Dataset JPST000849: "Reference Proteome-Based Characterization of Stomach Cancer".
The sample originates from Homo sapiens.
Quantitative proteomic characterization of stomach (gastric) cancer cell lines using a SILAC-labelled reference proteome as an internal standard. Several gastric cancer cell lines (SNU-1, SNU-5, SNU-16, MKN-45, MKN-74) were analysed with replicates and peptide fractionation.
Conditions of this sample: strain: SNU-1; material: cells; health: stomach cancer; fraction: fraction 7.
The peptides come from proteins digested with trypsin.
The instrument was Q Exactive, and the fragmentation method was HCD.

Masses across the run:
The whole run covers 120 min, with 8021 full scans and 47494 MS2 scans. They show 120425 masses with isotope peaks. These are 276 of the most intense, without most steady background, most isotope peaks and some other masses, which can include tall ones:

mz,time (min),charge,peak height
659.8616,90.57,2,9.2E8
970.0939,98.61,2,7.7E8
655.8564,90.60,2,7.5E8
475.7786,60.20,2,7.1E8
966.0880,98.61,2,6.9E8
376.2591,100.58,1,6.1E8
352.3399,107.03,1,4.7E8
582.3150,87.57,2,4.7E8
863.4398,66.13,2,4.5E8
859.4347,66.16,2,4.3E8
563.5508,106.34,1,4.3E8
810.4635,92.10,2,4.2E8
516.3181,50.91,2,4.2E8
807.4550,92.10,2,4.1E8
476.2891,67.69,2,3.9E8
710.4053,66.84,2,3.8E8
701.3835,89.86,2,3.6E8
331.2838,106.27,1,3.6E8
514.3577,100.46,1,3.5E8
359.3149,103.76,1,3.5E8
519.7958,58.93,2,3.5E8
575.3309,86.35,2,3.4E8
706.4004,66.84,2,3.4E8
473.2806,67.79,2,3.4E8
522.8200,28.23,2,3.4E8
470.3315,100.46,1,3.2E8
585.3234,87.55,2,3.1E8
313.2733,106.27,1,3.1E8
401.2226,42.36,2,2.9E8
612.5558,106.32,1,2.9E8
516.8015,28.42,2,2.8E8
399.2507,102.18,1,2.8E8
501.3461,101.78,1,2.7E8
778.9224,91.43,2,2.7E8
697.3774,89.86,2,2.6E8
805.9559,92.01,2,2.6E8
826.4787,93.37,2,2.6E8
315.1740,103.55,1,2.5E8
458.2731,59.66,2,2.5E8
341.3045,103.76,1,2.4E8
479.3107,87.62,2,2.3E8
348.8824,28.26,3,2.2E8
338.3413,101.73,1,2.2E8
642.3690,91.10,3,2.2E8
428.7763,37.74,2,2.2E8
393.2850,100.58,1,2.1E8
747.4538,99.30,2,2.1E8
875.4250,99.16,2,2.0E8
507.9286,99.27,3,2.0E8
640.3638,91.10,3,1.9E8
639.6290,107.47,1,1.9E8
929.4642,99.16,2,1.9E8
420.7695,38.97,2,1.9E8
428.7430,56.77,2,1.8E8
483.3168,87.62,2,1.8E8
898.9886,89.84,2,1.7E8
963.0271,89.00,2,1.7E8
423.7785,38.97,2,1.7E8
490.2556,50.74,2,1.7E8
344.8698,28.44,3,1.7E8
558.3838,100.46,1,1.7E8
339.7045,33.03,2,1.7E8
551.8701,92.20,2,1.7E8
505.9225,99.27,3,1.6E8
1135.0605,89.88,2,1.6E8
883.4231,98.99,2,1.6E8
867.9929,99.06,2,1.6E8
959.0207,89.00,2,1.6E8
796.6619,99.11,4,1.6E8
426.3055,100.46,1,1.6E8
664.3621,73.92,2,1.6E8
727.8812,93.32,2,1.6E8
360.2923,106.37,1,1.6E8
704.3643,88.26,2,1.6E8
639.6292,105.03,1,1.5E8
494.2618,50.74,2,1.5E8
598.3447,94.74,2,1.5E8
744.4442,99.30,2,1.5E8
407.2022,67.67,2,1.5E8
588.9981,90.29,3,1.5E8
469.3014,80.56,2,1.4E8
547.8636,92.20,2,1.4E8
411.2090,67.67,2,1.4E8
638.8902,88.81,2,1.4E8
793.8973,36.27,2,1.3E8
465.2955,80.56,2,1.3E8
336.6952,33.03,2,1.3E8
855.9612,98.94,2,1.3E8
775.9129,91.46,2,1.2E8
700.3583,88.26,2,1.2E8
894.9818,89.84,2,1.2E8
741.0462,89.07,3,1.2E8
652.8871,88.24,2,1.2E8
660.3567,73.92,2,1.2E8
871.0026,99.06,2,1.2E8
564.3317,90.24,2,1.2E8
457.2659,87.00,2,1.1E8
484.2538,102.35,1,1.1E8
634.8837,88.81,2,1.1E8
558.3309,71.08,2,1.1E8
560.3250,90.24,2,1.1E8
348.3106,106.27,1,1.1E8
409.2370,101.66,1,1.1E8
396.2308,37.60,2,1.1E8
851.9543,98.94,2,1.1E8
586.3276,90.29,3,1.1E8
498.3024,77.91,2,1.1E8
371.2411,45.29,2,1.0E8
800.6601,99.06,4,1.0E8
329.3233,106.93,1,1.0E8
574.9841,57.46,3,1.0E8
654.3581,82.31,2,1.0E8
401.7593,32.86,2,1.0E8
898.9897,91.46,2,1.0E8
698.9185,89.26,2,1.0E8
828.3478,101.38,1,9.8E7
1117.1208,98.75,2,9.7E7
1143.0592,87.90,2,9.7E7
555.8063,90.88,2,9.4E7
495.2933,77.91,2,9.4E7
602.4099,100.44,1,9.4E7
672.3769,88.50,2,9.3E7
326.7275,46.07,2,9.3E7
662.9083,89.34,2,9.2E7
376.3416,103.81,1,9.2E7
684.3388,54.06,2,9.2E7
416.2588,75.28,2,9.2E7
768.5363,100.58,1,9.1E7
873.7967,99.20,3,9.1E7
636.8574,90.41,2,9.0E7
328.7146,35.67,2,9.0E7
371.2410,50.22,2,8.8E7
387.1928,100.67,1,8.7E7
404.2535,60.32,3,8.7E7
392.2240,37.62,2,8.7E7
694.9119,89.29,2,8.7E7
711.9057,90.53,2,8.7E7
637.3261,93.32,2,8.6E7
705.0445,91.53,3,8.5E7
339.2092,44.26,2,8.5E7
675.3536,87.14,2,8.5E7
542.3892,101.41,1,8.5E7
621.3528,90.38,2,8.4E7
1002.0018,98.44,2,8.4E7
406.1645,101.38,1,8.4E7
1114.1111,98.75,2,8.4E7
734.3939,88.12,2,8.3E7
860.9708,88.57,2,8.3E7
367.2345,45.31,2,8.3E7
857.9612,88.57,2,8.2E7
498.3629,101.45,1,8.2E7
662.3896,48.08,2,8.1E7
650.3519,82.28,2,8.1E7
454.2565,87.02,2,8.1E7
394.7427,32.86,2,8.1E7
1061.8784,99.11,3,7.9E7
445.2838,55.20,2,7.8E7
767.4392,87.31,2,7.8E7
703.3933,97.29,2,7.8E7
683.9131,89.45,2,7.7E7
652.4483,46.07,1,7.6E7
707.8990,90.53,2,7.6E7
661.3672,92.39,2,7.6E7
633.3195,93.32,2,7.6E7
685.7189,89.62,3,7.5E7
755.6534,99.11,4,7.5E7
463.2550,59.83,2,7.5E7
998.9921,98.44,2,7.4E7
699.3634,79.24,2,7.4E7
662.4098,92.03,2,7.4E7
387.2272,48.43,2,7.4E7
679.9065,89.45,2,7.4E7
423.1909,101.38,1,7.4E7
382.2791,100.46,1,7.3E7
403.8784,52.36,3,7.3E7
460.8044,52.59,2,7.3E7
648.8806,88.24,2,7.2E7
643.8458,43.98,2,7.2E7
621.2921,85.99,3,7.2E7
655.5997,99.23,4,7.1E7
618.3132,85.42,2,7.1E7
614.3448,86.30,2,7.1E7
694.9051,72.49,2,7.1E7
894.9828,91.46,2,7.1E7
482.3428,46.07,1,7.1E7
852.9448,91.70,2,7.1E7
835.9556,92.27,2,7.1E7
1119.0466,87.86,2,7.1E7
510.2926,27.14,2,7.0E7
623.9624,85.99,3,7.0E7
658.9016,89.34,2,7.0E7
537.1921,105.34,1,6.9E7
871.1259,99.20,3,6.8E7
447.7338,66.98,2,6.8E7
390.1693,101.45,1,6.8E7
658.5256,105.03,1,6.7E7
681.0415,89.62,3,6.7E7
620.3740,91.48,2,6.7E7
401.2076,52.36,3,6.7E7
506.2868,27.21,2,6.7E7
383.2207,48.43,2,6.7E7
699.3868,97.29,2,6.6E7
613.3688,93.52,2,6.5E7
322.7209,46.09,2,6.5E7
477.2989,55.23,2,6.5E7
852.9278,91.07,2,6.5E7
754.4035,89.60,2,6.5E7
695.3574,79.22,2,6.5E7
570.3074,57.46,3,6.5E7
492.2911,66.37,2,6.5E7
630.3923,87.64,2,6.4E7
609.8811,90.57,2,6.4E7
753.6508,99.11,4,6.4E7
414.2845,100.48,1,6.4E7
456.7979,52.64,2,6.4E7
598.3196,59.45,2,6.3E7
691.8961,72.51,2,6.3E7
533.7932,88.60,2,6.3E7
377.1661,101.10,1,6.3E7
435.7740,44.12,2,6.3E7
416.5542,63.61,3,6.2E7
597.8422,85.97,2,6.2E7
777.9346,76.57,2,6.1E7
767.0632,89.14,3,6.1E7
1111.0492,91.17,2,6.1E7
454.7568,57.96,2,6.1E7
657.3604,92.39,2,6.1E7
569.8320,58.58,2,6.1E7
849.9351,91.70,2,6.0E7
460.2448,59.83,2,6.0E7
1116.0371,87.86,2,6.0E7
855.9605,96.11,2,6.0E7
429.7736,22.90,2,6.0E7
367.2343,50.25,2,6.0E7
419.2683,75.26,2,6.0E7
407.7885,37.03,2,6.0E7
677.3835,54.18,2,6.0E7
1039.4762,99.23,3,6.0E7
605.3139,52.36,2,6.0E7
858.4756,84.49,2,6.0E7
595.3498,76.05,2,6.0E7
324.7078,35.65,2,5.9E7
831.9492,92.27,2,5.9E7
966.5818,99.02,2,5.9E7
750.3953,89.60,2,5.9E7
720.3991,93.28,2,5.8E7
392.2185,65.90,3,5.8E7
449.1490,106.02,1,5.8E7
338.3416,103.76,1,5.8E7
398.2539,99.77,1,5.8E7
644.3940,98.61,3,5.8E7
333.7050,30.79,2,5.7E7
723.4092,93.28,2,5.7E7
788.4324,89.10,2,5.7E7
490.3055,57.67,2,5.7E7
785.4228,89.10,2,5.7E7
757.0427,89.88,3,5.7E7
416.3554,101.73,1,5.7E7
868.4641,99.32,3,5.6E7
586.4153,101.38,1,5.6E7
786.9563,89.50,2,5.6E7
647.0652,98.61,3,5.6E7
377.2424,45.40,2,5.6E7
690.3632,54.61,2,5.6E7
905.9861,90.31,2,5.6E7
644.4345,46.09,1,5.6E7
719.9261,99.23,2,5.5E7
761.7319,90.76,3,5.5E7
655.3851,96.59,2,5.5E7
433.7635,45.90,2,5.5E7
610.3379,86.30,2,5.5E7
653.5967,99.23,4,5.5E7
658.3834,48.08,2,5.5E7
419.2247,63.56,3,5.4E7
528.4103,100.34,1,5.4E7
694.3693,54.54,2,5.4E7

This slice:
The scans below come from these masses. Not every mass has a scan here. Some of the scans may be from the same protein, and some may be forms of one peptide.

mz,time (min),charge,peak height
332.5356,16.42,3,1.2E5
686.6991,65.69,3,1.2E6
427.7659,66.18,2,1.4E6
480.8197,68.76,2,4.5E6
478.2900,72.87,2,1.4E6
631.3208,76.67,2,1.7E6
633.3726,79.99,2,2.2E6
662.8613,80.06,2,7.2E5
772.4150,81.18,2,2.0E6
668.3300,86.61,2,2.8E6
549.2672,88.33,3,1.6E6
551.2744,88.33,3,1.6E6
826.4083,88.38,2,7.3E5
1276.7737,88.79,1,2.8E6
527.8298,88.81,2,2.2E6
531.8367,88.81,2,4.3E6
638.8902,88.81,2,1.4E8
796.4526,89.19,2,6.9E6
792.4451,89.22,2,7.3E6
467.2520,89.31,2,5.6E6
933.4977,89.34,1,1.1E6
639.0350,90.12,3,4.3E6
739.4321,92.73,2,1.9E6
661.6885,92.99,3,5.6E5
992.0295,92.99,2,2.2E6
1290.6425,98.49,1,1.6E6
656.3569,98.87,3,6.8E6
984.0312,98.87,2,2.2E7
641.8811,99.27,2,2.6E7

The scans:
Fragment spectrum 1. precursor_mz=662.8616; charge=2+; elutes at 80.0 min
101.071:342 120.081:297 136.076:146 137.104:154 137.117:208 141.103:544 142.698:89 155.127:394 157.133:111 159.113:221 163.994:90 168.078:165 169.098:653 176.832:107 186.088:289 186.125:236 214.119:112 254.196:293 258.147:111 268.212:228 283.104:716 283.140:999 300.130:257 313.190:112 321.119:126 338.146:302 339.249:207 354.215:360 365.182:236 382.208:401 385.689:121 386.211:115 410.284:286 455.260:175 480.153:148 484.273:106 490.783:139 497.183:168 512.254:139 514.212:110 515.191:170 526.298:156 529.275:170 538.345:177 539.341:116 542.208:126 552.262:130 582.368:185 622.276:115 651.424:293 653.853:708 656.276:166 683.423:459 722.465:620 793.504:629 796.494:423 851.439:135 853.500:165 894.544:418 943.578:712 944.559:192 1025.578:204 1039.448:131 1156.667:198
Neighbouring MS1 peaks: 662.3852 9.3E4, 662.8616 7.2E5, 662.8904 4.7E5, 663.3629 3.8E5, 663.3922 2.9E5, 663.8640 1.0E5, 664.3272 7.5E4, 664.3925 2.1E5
Peptide call: QGNMTAALQAALK(+8), 99%
Assigned peaks:
- 283.104: b3-NH3
- 653.853: parent-H2O(2+)
- 793.504: y8
- 722.465: y7
- 894.544: y9
- 155.127: y1
- 101.071: a1
- 651.424: y6
- 186.088: b2
- 410.284: y4
- 300.130: b3
- 268.212: y2
- 137.117: y1-H2O
- 339.249: y3
- 538.345: y5
- 515.191: b5-NH3
- 656.276: b7-H2O
- 168.078: b2-H2O
- 313.190: internal ALQ
- 514.212: b5-H2O

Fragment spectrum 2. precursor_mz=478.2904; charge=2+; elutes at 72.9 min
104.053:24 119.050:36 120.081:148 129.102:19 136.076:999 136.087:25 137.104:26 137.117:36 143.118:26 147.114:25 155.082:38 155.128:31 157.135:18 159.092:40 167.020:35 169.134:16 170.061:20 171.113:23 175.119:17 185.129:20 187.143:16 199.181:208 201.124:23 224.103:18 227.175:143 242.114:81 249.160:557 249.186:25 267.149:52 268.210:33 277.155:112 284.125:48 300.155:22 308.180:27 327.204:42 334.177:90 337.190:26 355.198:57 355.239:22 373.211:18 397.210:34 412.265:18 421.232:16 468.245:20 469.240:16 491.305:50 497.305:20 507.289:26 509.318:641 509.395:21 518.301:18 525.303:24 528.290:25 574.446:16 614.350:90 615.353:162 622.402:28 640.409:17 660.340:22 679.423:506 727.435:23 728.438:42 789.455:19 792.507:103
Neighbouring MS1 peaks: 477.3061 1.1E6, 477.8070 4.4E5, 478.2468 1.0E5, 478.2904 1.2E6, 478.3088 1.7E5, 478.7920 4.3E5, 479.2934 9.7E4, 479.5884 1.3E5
Peptide call: YLGLPGSLK(+8), 99%
Assigned peaks:
- 136.076: immonium Y
- 509.318: y5
- 249.160: a2
- 679.423: y7
- 277.155: b2
- 792.507: y8
- 334.177: b3
- 242.114: internal PGS
- 355.198: internal LPGS
- 491.305: y5-H2O
- 155.082: internal PG
- 137.117: y1-H2O
- 268.210: y2
- 155.128: y1
- 622.402: y6
- 143.118: internal LG-CO
- 171.113: internal LG
- 201.124: internal SL
- 412.265: y4
- 224.103: internal PGS-H2O

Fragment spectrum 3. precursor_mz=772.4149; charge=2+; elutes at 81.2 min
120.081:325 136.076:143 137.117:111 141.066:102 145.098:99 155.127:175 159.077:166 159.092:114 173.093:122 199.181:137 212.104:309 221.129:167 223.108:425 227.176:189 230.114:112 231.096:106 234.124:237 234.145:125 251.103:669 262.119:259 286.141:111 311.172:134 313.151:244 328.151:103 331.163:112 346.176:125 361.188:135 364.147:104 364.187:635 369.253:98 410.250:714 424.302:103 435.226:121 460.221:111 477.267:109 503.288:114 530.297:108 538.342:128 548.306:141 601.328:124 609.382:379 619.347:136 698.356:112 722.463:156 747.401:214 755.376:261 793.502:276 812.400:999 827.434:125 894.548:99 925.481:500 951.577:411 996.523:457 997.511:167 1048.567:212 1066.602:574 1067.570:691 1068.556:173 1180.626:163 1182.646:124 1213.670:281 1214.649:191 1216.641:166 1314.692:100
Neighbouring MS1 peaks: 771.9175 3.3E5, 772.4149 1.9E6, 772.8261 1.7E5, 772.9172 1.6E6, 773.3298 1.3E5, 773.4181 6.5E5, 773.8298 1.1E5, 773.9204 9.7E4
Peptide call: GTATFDGTAIANAVVK(+8), 99%
Assigned peaks:
- 1066.602: y11
- 951.577: y10
- 609.382: y6
- 120.081: immonium F
- 212.104: b3-H2O
- 1213.670: y12
- 793.502: y8
- 313.151: b4-H2O
- 155.127: y1
- 159.077: b2
- 722.463: y7
- 538.342: y5
- 230.114: b3
- 331.163: b4
- 137.117: y1-H2O
- 460.221: b5-H2O
- 424.302: y4
- 141.066: b2-H2O
- 894.548: y9

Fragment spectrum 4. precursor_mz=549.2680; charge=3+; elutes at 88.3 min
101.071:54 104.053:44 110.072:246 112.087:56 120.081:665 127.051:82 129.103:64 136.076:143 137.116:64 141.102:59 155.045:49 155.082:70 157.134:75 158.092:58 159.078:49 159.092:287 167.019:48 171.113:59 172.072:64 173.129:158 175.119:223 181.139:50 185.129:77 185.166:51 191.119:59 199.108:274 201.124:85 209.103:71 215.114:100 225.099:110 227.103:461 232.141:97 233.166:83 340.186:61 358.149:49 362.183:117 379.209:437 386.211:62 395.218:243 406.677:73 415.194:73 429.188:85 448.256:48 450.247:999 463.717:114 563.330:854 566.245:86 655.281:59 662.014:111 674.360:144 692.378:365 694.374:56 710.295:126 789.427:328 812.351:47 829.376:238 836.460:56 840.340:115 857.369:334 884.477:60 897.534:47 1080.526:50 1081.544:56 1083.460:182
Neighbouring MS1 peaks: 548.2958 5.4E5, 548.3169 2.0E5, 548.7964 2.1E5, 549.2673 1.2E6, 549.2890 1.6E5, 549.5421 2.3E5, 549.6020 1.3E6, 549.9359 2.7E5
Peptide call: GNWAHSGFPEIAFGR, 99%
Assigned peaks:
- 450.247: y4
- 563.330: y5
- 120.081: immonium F
- 227.103: internal PE
- 379.209: y3
- 692.378: y6
- 857.369: b8
- 789.427: y7
- 159.092: immonium W
- 199.108: internal PE-CO
- 110.072: immonium H
- 395.218: y7(2+)
- 829.376: a8
- 175.119: y1
- 1083.460: b10
- 674.360: y6-H2O
- 710.295: b7
- 362.183: y3-NH3
- 840.340: b8-NH3
- 225.099: internal HS
- 215.114: y2-NH3
- 232.141: y2
- 566.245: b5
- 429.188: b4
- 185.129: internal IA
- 157.134: internal IA-CO
- 209.103: internal AH
- 172.072: b2
- 386.211: y7-H2O(2+)
- 340.186: internal PEI
- 158.092: y1-NH3
- 112.087: immonium R-NH3
- 358.149: b3
- 155.045: b2-NH3

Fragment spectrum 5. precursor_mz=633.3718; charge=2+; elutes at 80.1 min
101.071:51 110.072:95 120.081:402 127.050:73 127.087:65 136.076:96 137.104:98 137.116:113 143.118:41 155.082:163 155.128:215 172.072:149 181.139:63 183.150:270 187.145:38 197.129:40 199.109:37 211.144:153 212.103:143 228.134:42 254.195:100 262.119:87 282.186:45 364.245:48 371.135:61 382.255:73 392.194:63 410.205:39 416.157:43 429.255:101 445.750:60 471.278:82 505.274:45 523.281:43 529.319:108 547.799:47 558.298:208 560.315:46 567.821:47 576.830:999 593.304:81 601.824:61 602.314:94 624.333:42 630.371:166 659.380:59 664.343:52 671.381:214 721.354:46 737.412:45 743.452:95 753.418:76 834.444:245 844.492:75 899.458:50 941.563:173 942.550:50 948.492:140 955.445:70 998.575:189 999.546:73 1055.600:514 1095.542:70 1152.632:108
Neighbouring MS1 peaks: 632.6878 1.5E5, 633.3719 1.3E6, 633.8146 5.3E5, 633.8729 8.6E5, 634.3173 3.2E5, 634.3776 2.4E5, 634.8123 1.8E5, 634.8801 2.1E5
Peptide call: LPGGPTLTFQVK(+8), 99%
Assigned peaks:
- 576.830: y11(2+)
- 1055.600: y10
- 120.081: immonium F
- 183.150: a2
- 155.128: y1
- 998.575: y9
- 941.563: y8
- 630.371: y5
- 155.082: internal PG
- 211.144: b2
- 212.103: internal PGG
- 137.116: y1-H2O
- 1152.632: y11
- 529.319: y4
- 254.195: y2
- 743.452: y6
- 471.278: y8(2+)
- 844.492: y7
- 382.255: y3
- 127.087: internal PG-CO
- 101.071: immonium Q
- 364.245: y3-H2O
- 567.821: y11-H2O(2+)
- 737.412: b8
- 505.274: b6-H2O
- 523.281: b6
- 228.134: internal QV
- 410.205: internal PGGPT
- 199.109: internal PT

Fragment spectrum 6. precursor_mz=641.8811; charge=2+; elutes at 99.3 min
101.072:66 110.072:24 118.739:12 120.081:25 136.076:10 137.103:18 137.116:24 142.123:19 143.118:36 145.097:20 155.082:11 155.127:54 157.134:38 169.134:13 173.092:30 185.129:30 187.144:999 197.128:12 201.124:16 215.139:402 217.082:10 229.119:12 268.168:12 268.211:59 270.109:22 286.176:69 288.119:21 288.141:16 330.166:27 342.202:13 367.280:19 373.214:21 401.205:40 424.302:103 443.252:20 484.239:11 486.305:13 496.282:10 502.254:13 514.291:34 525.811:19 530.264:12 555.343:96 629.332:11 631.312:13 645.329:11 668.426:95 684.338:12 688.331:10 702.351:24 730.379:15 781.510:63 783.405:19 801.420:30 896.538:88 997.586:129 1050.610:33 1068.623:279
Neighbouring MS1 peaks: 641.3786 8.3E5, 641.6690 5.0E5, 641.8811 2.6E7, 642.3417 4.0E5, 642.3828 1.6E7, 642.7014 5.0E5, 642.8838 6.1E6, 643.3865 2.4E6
Peptide call: TLATDILMGVLK(+8), 99%
Assigned peaks:
- 187.144: a2
- 215.139: b2
- 1068.623: y10
- 997.586: y9
- 424.302: y4
- 555.343: y5
- 668.426: y6
- 896.538: y8
- 286.176: b3
- 781.510: y7
- 268.211: y2
- 155.127: y1
- 401.205: internal LATD
- 157.134: internal LA-CO
- 1050.610: y10-H2O
- 185.129: internal LA
- 173.092: internal AT
- 330.166: internal TDI
- 137.116: y1-H2O
- 270.109: internal ATD-H2O
- 288.119: internal ATD
- 145.097: internal AT-CO
- 443.252: internal TDIL
- 525.811: y10-H2O(2+)
- 367.280: y3
- 201.124: internal DI-CO
- 342.202: internal DIL
- 502.254: b5
- 268.168: b3-H2O
- 229.119: internal DI
- 197.128: b2-H2O
- 155.082: internal AT-H2O
- 484.239: b5-H2O
- 217.082: internal TD

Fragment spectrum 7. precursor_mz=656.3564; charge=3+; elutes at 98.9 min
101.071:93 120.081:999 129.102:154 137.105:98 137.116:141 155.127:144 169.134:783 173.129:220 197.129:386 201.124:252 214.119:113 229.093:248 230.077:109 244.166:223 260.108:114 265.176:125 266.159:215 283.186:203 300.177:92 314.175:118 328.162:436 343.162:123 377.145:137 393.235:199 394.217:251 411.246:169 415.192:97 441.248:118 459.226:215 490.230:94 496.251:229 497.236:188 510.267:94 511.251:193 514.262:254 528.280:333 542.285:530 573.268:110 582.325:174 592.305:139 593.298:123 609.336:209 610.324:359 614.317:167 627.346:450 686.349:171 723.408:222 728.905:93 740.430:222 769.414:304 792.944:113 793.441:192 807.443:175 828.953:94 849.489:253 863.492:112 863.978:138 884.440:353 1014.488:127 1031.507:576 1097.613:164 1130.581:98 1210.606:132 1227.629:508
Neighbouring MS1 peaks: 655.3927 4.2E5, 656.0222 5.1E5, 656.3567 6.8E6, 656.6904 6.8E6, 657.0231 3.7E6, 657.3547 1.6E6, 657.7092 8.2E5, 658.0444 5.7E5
Peptide call: ISVNNVLPVFDNLMQQK(+8), 99%
Assigned peaks:
- 120.081: immonium F
- 169.134: internal PV-CO
- 1031.507: y8
- 542.285: y4
- 1227.629: y10
- 627.346: b6
- 328.162: internal VNN
- 197.129: internal PV
- 610.324: b6-NH3
- 884.440: y7
- 528.280: b5
- 769.414: y6
- 201.124: b2
- 394.217: y3-NH3
- 229.093: internal NN
- 740.430: b7
- 723.408: b7-NH3
- 173.129: a2
- 266.159: y2-NH3
- 459.226: internal PVFD
- 609.336: b6-H2O
- 283.186: y2
- 393.235: y3-H2O
- 511.251: b5-NH3
- 686.349: internal PVFDNL
- 411.246: y3
- 614.317: y10(2+)
- 155.127: y1
- 137.116: y1-H2O
- 377.145: internal FDN
- 1210.606: y10-NH3
- 1014.488: y8-NH3
- 265.176: y2-H2O
- 343.162: internal DNL
- 441.248: internal NNVL
- 260.108: internal MQ
- 214.119: internal VN
- 573.268: internal PVFDN
- 230.077: internal DN
- 1130.581: y9
- 415.192: internal SVNN
- 490.230: internal FDNL
- 510.267: b5-H2O
- 101.071: immonium Q

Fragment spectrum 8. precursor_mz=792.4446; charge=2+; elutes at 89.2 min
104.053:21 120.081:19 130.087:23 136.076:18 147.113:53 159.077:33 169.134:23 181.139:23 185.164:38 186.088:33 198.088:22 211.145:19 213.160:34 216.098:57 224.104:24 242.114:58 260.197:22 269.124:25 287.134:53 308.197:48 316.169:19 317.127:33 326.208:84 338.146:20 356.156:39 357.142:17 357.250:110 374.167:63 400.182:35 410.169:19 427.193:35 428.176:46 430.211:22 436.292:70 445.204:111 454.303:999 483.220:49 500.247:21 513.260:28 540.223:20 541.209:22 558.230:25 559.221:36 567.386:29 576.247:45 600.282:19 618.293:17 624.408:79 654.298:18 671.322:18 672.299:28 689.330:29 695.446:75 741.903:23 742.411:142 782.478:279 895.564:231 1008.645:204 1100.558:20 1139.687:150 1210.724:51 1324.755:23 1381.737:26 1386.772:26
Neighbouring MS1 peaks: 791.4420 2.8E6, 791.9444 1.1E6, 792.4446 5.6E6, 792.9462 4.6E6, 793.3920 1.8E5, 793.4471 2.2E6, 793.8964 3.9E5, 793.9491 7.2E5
Peptide call: ASTNAMLISAGLPPLK, 99%
Assigned peaks:
- 454.303: y4
- 782.478: y8
- 895.564: y9
- 1008.645: y10
- 1139.687: y11
- 445.204: b5
- 357.250: y3
- 624.408: y6
- 695.446: y7
- 436.292: y4-H2O
- 374.167: b4
- 242.114: b3-H2O
- 216.098: internal TN
- 147.113: y1
- 287.134: internal TNA
- 1210.724: y12
- 308.197: internal LPP
- 428.176: b5-NH3
- 576.247: b6
- 356.156: b4-H2O
- 559.221: b6-NH3
- 427.193: b5-H2O
- 186.088: internal NA
- 317.127: internal NAM
- 159.077: b2
- 689.330: b7
- 567.386: y5
- 672.299: b7-NH3
- 558.230: b6-H2O
- 269.124: internal TNA-H2O
- 130.087: y1-NH3
- 1324.755: y13
- 260.197: y2
- 198.088: internal TN-H2O
- 430.211: internal NAML
- 104.053: immonium M
- 316.169: internal AML
- 211.145: internal LP
- 671.322: b7-H2O
- 357.142: b4-NH3

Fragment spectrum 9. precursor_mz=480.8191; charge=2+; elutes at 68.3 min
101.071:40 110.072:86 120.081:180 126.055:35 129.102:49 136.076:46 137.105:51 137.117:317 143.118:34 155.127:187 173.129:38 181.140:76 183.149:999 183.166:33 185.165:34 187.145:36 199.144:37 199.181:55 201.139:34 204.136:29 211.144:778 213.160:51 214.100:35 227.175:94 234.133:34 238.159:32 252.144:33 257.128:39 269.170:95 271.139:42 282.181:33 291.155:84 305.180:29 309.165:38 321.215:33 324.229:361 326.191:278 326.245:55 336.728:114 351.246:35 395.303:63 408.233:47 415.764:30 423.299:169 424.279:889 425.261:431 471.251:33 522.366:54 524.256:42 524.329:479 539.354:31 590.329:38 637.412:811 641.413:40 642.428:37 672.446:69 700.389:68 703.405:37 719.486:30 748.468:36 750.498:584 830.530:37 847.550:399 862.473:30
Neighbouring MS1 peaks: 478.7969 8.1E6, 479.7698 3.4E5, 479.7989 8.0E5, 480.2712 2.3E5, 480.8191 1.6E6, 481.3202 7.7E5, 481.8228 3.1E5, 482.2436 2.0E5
Peptide call: IPLLVVGNK(+8), 99%
Assigned peaks:
- 183.149: a2
- 424.279: y8(2+)
- 637.412: y6
- 211.144: b2
- 750.498: y7
- 524.329: y5
- 425.261: y4
- 847.550: y8
- 324.229: b3
- 137.117: y1-H2O
- 326.191: y3
- 155.127: y1
- 423.299: internal PLLV
- 269.170: y2
- 227.175: internal LL
- 199.181: internal LL-CO
- 326.245: internal LLV
- 522.366: internal PLLVV
- 213.160: internal LV
- 408.233: y4-NH3
- 271.139: internal VGN
- 309.165: y3-NH3
- 830.530: y8-NH3
- 199.144: internal VV
- 185.165: internal LV-CO
- 252.144: y2-NH3
- 415.764: y8-NH3(2+)

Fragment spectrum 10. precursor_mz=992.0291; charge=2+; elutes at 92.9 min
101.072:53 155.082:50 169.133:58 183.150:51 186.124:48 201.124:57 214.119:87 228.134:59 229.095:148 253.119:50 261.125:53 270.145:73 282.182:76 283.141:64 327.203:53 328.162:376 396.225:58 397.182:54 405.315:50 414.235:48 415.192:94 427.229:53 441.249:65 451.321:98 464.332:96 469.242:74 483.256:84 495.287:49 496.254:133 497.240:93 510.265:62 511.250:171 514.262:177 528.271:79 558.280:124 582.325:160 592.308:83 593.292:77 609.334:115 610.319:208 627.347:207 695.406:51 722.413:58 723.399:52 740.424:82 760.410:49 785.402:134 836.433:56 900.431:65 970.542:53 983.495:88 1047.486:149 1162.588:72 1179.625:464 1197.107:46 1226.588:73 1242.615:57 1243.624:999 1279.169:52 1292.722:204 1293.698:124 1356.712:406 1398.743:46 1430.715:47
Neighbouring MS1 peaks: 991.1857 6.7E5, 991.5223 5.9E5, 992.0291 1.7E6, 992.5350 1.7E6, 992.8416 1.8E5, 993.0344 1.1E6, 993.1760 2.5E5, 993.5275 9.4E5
Against scan 7, this peptide measures about 16.00 Da heavier. The peaks in common include scan 7's b2, b5, b6 and b7. Moved by the same mass: that scan's y4 to 558.280, y6 to 785.402, y7 to 900.431, y8 to 1047.486, y10 to 1243.624.
Peptide call: ISVNNVLPVFDNLM(ox)QQK(+8), 99%
Assigned peaks:
- 1243.624: y10
- 1179.625: y10-CH4SO
- 1356.712: y11
- 328.162: internal VNN
- 610.319: b6-NH3
- 627.347: b6
- 511.250: b5-NH3
- 1047.486: y8
- 229.095: internal NN
- 785.402: y6
- 558.280: y4
- 609.334: b6-H2O
- 415.192: internal SVNN
- 983.495: parent-NH3(2+)
- 214.119: internal VN
- 740.424: b7
- 528.271: b5
- 282.182: b3-H2O
- 1226.588: y10-NH3
- 441.249: internal NNVL
- 900.431: y7
- 510.265: b5-H2O
- 228.134: internal NL
- 722.413: b7-H2O
- 396.225: b4-H2O
- 201.124: b2
- 836.433: y7-CH4SO
- 427.229: internal VNNV
- 101.072: immonium Q
- 327.203: internal NVL
- 261.125: internal LM(ox)
- 723.399: b7-NH3
- 186.124: internal VN-CO
- 414.235: b4

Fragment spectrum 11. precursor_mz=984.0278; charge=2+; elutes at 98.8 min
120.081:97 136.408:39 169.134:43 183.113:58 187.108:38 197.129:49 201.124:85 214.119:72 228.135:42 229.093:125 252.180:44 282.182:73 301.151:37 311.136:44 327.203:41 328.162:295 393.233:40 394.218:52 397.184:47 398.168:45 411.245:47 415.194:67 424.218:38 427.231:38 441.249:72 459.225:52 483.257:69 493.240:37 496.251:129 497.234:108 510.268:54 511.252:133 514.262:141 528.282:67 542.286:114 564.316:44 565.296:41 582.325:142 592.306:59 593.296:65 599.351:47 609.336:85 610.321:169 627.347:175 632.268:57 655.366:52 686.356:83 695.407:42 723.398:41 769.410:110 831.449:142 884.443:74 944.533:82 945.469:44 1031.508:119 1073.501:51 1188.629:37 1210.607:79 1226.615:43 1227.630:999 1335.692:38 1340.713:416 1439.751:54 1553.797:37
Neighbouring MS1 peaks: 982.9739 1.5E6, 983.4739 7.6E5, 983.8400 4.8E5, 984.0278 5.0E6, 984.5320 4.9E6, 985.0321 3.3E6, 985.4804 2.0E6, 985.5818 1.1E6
Same neutral mass as scan 7, at another charge and at about the same time. Recurring here: that scan's b5, b6, y3, y4, y6, y7, y8 and y10.
Peptide call: ISVNNVLPVFDNLMQQK(+8), 99%
Assigned peaks:
- 1227.630: y10
- 1340.713: y11
- 328.162: internal VNN
- 627.347: b6
- 610.321: b6-NH3
- 511.252: b5-NH3
- 229.093: internal NN
- 1031.508: y8
- 542.286: y4
- 769.410: y6
- 120.081: immonium F
- 609.336: b6-H2O
- 201.124: b2
- 686.356: internal PVFDNL
- 1210.607: y10-NH3
- 884.443: y7
- 282.182: b3-H2O
- 214.119: internal VN
- 441.249: internal NNVL
- 528.282: b5
- 415.194: internal SVNN
- 183.113: b2-H2O
- 510.268: b5-H2O
- 459.225: internal PVFD
- 394.218: y3-NH3
- 655.366: y5
- 197.129: internal PV
- 599.351: a6
- 411.245: y3
- 169.134: internal PV-CO
- 228.135: internal NL
- 327.203: internal NVL
- 723.398: b7-NH3
- 393.233: y3-H2O
- 187.108: internal SV
- 427.231: internal VNNV
- 301.151: internal SVN

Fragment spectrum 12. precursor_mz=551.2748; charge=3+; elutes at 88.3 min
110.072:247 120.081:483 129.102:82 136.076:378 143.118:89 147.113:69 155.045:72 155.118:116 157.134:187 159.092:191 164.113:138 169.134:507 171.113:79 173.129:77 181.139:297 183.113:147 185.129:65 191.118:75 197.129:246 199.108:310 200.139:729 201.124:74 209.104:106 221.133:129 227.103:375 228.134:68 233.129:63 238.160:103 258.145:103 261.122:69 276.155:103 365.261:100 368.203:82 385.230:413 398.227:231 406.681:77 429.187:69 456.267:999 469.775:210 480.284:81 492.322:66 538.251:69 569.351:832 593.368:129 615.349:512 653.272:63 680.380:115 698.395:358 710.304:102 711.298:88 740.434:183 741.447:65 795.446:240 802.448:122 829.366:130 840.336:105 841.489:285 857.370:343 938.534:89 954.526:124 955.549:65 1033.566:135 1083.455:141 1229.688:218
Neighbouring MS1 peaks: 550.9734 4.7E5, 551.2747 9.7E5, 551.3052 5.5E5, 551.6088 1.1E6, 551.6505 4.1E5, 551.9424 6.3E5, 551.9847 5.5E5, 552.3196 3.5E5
Against scan 4, this peptide measures about 6.02 Da heavier. Recurring here: that scan's b4, b7, b8 and b10. Shifted by that mass: scan 4's y1 to 181.139, y2 to 238.160, y3 to 385.230, y4 to 456.267, y5 to 569.351.
Peptide call: GNWAHSGFPEIAFGR(+6), 99%
Assigned peaks:
- 456.267: y4
- 569.351: y5
- 120.081: immonium F
- 385.230: y3
- 227.103: internal PE
- 698.395: y6
- 857.370: b8
- 199.108: internal PE-CO
- 181.139: y1
- 110.072: immonium H
- 795.446: y7
- 398.227: y7(2+)
- 159.092: immonium W
- 157.134: internal IA-CO
- 1083.455: b10
- 164.113: y1-NH3
- 221.133: y2-NH3
- 680.380: y6-H2O
- 209.104: internal AH
- 840.336: b8-NH3
- 238.160: y2
- 710.304: b7
- 368.203: y3-NH3
- 155.045: b2-NH3
- 429.187: b4
- 185.129: internal IA
- 653.272: b6

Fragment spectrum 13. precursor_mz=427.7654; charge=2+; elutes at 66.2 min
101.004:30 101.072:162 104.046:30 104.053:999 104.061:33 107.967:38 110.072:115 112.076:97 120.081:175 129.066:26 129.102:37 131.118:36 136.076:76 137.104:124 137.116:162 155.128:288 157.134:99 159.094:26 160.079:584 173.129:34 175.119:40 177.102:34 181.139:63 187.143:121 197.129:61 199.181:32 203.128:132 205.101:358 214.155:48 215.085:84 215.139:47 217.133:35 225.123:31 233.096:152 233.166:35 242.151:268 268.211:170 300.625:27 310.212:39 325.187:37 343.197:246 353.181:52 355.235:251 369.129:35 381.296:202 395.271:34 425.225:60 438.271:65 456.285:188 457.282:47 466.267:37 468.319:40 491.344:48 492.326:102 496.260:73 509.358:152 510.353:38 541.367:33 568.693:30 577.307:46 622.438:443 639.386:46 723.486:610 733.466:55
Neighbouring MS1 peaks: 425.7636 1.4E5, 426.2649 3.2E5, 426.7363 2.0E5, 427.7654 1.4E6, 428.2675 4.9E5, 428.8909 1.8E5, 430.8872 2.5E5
Peptide call: MTLQLIK(+8), 99%
Assigned peaks:
- 104.053: immonium M
- 723.486: y6
- 622.438: y5
- 205.101: a2
- 155.128: y1
- 242.151: internal LQ
- 355.235: internal LQL
- 343.197: internal TLQ
- 381.296: y3
- 456.285: internal TLQL
- 268.211: y2
- 137.116: y1-H2O
- 101.072: immonium Q
- 233.096: b2
- 509.358: y4
- 187.143: internal TL-CO
- 492.326: y4-NH3
- 215.085: b2-H2O
- 197.129: internal TL-H2O
- 491.344: y4-H2O
- 214.155: internal LQ-CO
- 215.139: internal TL
- 468.319: internal LQLI
- 325.187: internal TLQ-H2O

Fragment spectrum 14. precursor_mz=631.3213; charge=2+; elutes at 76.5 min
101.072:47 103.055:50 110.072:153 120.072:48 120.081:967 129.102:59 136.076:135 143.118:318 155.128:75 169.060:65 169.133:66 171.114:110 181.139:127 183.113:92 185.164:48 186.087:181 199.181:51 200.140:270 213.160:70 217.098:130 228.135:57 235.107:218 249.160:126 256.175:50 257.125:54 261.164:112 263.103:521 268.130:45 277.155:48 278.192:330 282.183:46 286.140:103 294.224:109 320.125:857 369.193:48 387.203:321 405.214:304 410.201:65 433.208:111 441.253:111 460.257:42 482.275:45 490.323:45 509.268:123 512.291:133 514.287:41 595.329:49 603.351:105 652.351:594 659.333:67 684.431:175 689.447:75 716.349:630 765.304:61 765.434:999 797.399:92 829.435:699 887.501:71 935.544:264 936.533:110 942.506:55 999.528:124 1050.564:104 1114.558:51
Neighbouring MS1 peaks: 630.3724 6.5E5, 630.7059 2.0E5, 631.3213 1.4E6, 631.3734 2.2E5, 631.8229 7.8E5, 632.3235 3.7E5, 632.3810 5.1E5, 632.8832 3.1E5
Peptide call: FDGILGM(ox)AYPR(+6), 99%
Assigned peaks:
- 765.434: y7-CH4SO
- 120.081: immonium F
- 320.125: b3
- 829.435: y7
- 716.349: y6
- 652.351: y6-CH4SO
- 263.103: b2
- 278.192: y2
- 143.118: internal GI-CO
- 405.214: a4
- 935.544: y9-CH4SO
- 235.107: a2
- 136.076: immonium Y
- 512.291: y4
- 181.139: y1
- 999.528: y9
- 261.164: y2-NH3
- 433.208: b4
- 441.253: y3
- 171.114: internal GI
- 1050.564: y10-CH4SO
- 286.140: internal DGI
- 659.333: y5
- 942.506: y8
- 1114.558: y10
- 595.329: y5-CH4SO

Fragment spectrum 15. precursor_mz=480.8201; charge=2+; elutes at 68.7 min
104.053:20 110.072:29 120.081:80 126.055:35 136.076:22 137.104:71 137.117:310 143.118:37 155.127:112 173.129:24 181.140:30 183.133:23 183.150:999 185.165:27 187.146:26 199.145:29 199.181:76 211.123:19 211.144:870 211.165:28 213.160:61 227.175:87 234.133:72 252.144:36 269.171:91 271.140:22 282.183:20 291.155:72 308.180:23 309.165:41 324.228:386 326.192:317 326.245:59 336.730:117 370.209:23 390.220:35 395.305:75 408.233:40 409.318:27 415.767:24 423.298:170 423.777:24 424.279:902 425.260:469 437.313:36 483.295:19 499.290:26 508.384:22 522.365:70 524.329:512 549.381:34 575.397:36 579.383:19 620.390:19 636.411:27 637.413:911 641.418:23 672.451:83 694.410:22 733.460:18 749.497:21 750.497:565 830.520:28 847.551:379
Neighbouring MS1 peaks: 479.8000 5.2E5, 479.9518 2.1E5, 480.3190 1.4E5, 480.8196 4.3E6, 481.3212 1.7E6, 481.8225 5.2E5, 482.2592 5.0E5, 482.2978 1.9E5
Same precursor as scan 9 and at about the same time. The peaks in common include that scan's y2, y3, y4, y5, y6, y7, y8 and y8(2+).
Peptide call: IPLLVVGNK(+8), 99%
Assigned peaks:
- 183.150: a2
- 637.413: y6
- 424.279: y8(2+)
- 211.144: b2
- 750.497: y7
- 524.329: y5
- 425.260: y4
- 324.228: b3
- 847.551: y8
- 326.192: y3
- 137.117: y1-H2O
- 423.298: internal PLLV
- 155.127: y1
- 269.171: y2
- 227.175: internal LL
- 199.181: internal LL-CO
- 522.365: internal PLLVV
- 213.160: internal LV
- 326.245: internal LLV
- 309.165: y3-NH3
- 408.233: y4-NH3
- 437.313: b4
- 252.144: y2-NH3
- 199.145: internal VV
- 830.520: y8-NH3
- 185.165: internal LV-CO
- 409.318: a4
- 415.767: y8-NH3(2+)
- 370.209: internal VVGN
- 308.180: y3-H2O
- 271.140: internal VGN
- 579.383: internal PLLVVG
- 620.390: y6-NH3

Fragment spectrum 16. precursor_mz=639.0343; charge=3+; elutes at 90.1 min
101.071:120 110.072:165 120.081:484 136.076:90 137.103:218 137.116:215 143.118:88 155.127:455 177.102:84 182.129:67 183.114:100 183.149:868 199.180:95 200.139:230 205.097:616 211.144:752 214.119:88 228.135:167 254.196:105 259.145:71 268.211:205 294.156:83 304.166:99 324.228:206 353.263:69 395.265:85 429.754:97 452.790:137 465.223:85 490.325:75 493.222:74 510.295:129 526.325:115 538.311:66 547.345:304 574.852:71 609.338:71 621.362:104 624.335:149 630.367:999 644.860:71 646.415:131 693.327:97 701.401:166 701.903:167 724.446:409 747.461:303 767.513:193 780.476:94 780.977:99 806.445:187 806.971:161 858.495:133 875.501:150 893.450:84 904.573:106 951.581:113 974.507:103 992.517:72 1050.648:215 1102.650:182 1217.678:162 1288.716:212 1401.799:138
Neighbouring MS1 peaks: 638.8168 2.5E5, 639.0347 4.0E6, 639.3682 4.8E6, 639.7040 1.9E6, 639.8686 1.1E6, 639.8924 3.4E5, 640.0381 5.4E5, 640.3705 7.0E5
Peptide call: FGVPIIADGGIQTVGHVVK(+8), 99%
Assigned peaks:
- 205.097: b2
- 120.081: immonium F
- 155.127: y1
- 547.345: y5
- 747.461: y7
- 137.116: y1-H2O
- 1288.716: y13
- 324.228: internal PII
- 1102.650: y11
- 228.135: internal GGI
- 701.903: y14(2+) 13C
- 701.401: y14(2+)
- 110.072: immonium H
- 1217.678: y12
- 875.501: y18-H2O(2+)
- 1401.799: y14
- 858.495: y8-NH3
- 646.415: y6
- 510.295: internal PIIAD
- 101.071: immonium Q
- 254.196: y2
- 304.166: b3
- 429.754: y8-NH3(2+)
- 395.265: internal PIIA
- 177.102: a2
- 294.156: internal VGH
- 490.325: y4
- 609.338: y12(2+)
- 644.860: y13(2+)
- 353.263: y3

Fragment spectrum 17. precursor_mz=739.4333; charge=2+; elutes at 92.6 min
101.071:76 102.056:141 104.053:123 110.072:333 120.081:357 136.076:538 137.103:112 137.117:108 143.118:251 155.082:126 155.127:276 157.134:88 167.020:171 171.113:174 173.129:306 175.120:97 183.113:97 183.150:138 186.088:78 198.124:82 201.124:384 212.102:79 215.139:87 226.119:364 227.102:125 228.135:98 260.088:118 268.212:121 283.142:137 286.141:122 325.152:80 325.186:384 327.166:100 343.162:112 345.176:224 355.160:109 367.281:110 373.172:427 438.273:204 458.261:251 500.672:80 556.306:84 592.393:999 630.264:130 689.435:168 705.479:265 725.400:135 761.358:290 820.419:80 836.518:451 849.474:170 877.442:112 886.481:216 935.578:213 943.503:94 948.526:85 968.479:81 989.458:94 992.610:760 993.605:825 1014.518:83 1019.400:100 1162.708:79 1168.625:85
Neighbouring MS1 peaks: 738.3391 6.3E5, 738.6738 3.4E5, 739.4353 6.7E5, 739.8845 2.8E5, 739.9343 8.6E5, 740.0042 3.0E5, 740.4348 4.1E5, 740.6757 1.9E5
Peptide call: LSDGIGVMLPQVLK(+8), 99%
Assigned peaks:
- 592.393: y5
- 993.605: y9 13C
- 992.610: y9
- 836.518: y7
- 373.172: b4
- 325.186: internal PQV
- 201.124: b2
- 173.129: a2
- 155.127: y1
- 705.479: y6
- 345.176: a4
- 886.481: b9
- 935.578: y8
- 438.273: internal LPQV
- 104.053: immonium M
- 286.141: internal DGI
- 268.212: y2
- 260.088: internal SDG
- 343.162: internal DGIG
- 367.281: y3
- 355.160: b4-H2O
- 137.117: y1-H2O
- 228.135: internal GIG
- 183.113: b2-H2O
- 1162.708: y11
- 101.071: immonium Q

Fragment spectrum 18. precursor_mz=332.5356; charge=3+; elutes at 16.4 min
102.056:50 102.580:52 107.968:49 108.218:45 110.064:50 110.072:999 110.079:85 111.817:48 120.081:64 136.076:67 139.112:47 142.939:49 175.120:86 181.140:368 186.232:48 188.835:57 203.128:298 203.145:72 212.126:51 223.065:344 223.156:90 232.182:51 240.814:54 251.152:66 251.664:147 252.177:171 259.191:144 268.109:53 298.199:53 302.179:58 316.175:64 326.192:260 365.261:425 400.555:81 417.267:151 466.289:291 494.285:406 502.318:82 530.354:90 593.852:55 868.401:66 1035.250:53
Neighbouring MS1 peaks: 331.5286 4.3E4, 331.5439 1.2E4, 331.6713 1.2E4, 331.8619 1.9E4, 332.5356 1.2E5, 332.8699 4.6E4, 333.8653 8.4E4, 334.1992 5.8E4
Peptide call: R(+6)YPAHLAR(+6), 99%
Assigned peaks:
- 110.072: immonium H
- 365.261: y3
- 494.285: b4
- 181.140: y1
- 466.289: a4
- 326.192: b2
- 252.177: y2
- 251.664: y4(2+)
- 223.156: internal HL-CO
- 502.318: y4
- 136.076: immonium Y
- 251.152: internal HL
- 316.175: b5(2+)
- 298.199: a2
- 212.126: b3(2+)

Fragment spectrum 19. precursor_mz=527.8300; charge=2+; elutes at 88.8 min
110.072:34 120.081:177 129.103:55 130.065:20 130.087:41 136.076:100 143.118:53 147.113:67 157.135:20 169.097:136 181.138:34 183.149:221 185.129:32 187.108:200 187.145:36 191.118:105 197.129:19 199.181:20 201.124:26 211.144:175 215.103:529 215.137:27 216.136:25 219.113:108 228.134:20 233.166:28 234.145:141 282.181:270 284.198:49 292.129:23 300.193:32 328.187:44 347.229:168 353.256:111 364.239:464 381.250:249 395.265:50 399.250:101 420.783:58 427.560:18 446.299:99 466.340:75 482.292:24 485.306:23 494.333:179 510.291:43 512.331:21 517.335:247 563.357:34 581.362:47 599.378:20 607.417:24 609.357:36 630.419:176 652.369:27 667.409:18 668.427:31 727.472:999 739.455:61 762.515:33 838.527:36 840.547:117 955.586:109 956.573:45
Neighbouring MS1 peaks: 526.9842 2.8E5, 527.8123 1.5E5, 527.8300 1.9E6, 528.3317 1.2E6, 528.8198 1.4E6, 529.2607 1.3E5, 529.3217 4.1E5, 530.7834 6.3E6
Peptide call: VDLPLAVLSK, 99%
Assigned peaks:
- 727.472: y7
- 215.103: b2
- 364.239: y7(2+)
- 282.181: internal PLA
- 381.250: internal PLAV
- 517.335: y5
- 183.149: internal LP-CO
- 187.108: a2
- 494.333: internal PLAVL
- 630.419: y6
- 211.144: internal LP
- 347.229: y3
- 234.145: y2
- 955.586: y9
- 446.299: y4
- 147.113: y1
- 420.783: y8(2+)
- 129.103: y1-H2O
- 395.265: internal LPLA
- 284.198: internal LAV
- 328.187: b3
- 130.087: y1-NH3
- 609.357: b6
- 185.129: internal LA
- 300.193: a3
- 201.124: internal LS
- 216.136: y2-H2O
- 157.135: internal LA-CO

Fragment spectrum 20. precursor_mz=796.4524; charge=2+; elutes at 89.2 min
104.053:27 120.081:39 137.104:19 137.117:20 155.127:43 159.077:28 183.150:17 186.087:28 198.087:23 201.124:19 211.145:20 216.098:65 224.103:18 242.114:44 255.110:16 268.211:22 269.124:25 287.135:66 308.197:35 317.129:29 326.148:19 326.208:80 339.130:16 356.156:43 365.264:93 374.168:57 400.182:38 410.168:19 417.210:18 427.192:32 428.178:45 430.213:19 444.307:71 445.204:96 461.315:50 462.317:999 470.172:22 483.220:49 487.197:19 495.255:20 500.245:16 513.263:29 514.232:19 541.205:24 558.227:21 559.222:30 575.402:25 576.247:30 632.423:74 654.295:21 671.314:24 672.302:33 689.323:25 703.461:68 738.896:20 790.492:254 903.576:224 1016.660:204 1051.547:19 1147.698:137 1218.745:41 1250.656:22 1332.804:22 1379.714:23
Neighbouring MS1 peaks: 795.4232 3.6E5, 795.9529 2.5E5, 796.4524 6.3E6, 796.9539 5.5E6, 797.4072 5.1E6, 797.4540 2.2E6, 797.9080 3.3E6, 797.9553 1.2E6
Compared with scan 8, the neutral mass is about 8.02 Da heavier. Recurring here: that scan's b2, b4, b5, b6 and b7. Moved by the same mass: scan 8's y1 to 155.127, y2 to 268.211, y3 to 365.264, y4 to 462.317, y5 to 575.402.
Peptide call: ASTNAMLISAGLPPLK(+8), 99%
Assigned peaks:
- 462.317: y4
- 790.492: y8
- 903.576: y9
- 1016.660: y10
- 1147.698: y11
- 445.204: b5
- 365.264: y3
- 632.423: y6
- 444.307: y4-H2O
- 703.461: y7
- 287.135: internal TNA
- 216.098: internal TN
- 374.168: b4
- 428.178: b5-NH3
- 242.114: b3-H2O
- 155.127: y1
- 356.156: b4-H2O
- 1218.745: y12
- 308.197: internal LPP
- 672.302: b7-NH3
- 427.192: b5-H2O
- 576.247: b6
- 559.222: b6-NH3
- 317.129: internal NAM
- 159.077: b2
- 186.087: internal NA
- 104.053: immonium M
- 575.402: y5
- 269.124: internal TNA-H2O
- 689.323: b7
- 671.314: b7-H2O
- 198.087: internal TN-H2O
- 268.211: y2
- 137.117: y1-H2O
- 211.145: internal LP
- 430.213: internal NAML
- 201.124: internal IS
- 417.210: a5
- 183.150: internal LP-CO

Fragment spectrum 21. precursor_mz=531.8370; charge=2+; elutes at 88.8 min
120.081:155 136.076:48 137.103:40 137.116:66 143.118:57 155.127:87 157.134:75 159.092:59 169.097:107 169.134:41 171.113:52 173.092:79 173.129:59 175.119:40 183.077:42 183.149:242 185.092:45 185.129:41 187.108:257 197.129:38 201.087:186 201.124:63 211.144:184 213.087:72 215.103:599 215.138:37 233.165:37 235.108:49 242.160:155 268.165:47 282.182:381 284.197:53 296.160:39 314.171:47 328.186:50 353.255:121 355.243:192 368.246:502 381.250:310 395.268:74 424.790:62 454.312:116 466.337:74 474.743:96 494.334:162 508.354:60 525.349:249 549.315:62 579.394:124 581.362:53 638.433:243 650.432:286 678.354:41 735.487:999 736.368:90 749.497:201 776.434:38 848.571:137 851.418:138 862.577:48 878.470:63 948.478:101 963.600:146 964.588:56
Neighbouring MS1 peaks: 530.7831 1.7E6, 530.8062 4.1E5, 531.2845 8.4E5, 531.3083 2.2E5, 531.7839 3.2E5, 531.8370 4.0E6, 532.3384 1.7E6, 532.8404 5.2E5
Compared with scan 19, this peptide measures about 8.01 Da heavier. The peaks in common include that scan's b2 and b3. Shifted by that mass: scan 19's y1 to 155.127, y2 to 242.160, y3 to 355.243, y4 to 454.312, y5 to 525.349.
Peptide call: VDLPLAVLSK(+8), 99%
Assigned peaks:
- 735.487: y7
- 215.103: b2
- 368.246: y7(2+)
- 282.182: internal PLA
- 381.250: internal PLAV
- 187.108: a2
- 525.349: y5
- 638.433: y6
- 183.149: internal LP-CO
- 355.243: y3
- 211.144: internal LP
- 494.334: internal PLAVL
- 242.160: y2
- 963.600: y9
- 848.571: y8
- 454.312: y4
- 155.127: y1
- 157.134: internal LA-CO
- 395.268: internal LPLA
- 137.116: y1-H2O
- 201.124: internal LS
- 424.790: y8(2+)
- 173.129: internal LS-CO
- 143.118: internal AV-CO
- 284.197: internal LAV
- 171.113: internal AV
- 328.186: b3
- 185.129: internal LA

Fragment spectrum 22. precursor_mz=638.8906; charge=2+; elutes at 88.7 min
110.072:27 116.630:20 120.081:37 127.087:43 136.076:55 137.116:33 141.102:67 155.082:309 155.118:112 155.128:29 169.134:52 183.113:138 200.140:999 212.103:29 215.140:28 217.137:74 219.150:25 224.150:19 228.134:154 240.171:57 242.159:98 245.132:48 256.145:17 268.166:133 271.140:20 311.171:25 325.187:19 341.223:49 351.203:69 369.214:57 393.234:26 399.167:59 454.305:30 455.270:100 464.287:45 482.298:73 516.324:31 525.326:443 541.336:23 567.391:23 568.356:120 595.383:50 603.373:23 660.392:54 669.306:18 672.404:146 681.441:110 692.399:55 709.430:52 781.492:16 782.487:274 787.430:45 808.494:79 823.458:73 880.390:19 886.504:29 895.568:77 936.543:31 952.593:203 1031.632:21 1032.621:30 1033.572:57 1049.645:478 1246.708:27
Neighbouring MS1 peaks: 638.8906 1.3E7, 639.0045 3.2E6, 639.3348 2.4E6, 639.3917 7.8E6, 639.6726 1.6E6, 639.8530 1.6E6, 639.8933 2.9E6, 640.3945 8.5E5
Peptide call: NIPGITLLNVSK(+8), 99%
Assigned peaks:
- 200.140: a2
- 1049.645: y10
- 525.326: y10(2+)
- 155.082: internal PG
- 782.487: y7
- 952.593: y9
- 228.134: b2
- 268.166: internal IPG
- 568.356: y5
- 681.441: y6
- 455.270: y4
- 242.159: y2
- 895.568: y8
- 482.298: internal PGITL
- 369.214: internal PGIT
- 692.399: b7-NH3
- 709.430: b7
- 595.383: internal PGITLL
- 341.223: y3
- 127.087: internal PG-CO
- 137.116: y1-H2O
- 936.543: b9
- 516.324: y10-H2O(2+)
- 1032.621: y10-NH3
- 155.128: y1
- 215.140: internal IT
- 1031.632: y10-H2O
- 224.150: y2-H2O
- 325.187: b3

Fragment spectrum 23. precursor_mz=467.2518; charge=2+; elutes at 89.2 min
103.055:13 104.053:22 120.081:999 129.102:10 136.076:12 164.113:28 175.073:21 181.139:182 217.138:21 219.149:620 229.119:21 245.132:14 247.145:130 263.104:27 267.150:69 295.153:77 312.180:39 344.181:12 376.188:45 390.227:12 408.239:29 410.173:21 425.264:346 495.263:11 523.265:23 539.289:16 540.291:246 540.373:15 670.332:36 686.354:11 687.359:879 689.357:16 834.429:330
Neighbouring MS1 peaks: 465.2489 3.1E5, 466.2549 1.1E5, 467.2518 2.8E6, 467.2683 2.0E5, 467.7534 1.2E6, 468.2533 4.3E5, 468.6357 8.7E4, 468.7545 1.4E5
Peptide call: VFFDLMR(+6), 99%
Assigned peaks:
- 120.081: immonium F
- 687.359: y5
- 219.149: a2
- 425.264: y3
- 834.429: y6
- 540.291: y4
- 181.139: y1
- 247.145: b2
- 295.153: y2-NH3
- 376.188: internal FDL
- 312.180: y2
- 670.332: y5-NH3
- 408.239: y3-NH3
- 164.113: y1-NH3
- 263.104: internal FD
- 523.265: y4-NH3
- 104.053: immonium M
- 410.173: internal FFD
- 217.138: internal LM-CO
- 229.119: internal DL
- 245.132: internal LM
- 344.181: y5(2+)

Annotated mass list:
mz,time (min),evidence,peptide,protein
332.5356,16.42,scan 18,R(+6)YPAHLAR(+6),DCTPP1
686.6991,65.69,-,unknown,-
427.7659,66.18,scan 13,MTLQLIK(+8),PPAN
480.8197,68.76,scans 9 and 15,IPLLVVGNK(+8),RALB
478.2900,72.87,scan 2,YLGLPGSLK(+8),MOGS
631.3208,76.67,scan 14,FDGILGM(ox)AYPR(+6),CTSD
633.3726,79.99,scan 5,LPGGPTLTFQVK(+8),PPAN
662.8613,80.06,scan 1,QGNMTAALQAALK(+8),ARPC5
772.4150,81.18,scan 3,GTATFDGTAIANAVVK(+8),MSH6
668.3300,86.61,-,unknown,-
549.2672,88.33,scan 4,GNWAHSGFPEIAFGR,MSH6
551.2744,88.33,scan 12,GNWAHSGFPEIAFGR(+6),MSH6
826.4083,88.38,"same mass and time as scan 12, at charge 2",GNWAHSGFPEIAFGR(+6),MSH6
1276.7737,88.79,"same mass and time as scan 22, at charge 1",NIPGITLLNVSK(+8),RPL4
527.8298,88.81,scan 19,VDLPLAVLSK,DCTPP1
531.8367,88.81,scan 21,VDLPLAVLSK(+8),DCTPP1
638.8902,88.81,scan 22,NIPGITLLNVSK(+8),RPL4
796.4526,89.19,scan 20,ASTNAMLISAGLPPLK(+8),DHX15
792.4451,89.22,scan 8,ASTNAMLISAGLPPLK,DHX15
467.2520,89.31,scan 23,VFFDLMR(+6),RALB (or a close relative)
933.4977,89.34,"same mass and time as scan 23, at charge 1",VFFDLMR(+6),RALB (or a close relative)
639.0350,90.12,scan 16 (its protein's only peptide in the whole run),FGVPIIADGGIQTVGHVVK(+8),IMPDH1 (rests on one peptide)
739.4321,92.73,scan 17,LSDGIGVMLPQVLK(+8),MSH6
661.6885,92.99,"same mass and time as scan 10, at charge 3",ISVNNVLPVFDNLM(ox)QQK(+8),CTSD
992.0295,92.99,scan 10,ISVNNVLPVFDNLM(ox)QQK(+8),CTSD
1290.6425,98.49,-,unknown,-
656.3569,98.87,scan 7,ISVNNVLPVFDNLMQQK(+8),CTSD
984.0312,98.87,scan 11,ISVNNVLPVFDNLMQQK(+8),CTSD
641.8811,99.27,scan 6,TLATDILMGVLK(+8),DHX15

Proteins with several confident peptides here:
- Scans 3, 4, 12 and 17: 3 peptides of DNA mismatch repair protein Msh6 (MSH6, P52701). These scans cover residues 454-468, 647-660 and 1218-1233 of its 1360 residues.
- Scans 5 and 13: 2 peptides of Suppressor of SWI4 1 homolog (PPAN, Q9NQ55). These scans cover residues 102-113 and 279-285 of its 473 residues.
- Scans 6, 8 and 20: 2 peptides of ATP-dependent RNA helicase DHX15 (DHX15, O43143). These scans cover residues 63-78 and 266-277 of its 795 residues.
- Scans 7, 10, 11 and 14: 2 peptides of Cathepsin D (CTSD, P07339). These scans cover residues 195-222 of its 412 residues.
- Scans 9, 15 and 23: 2 peptides of Ras-related protein Ral-B (RALB, P11234). These scans cover residues 121-129 and 168-174 of its 206 residues. 1 of the peptides could also come from a close relative.
- Scans 18, 19 and 21: 2 peptides of dCTP pyrophosphatase 1 (DCTPP1, Q9H773). These scans cover residues 112-121 and 128-135 of its 170 residues.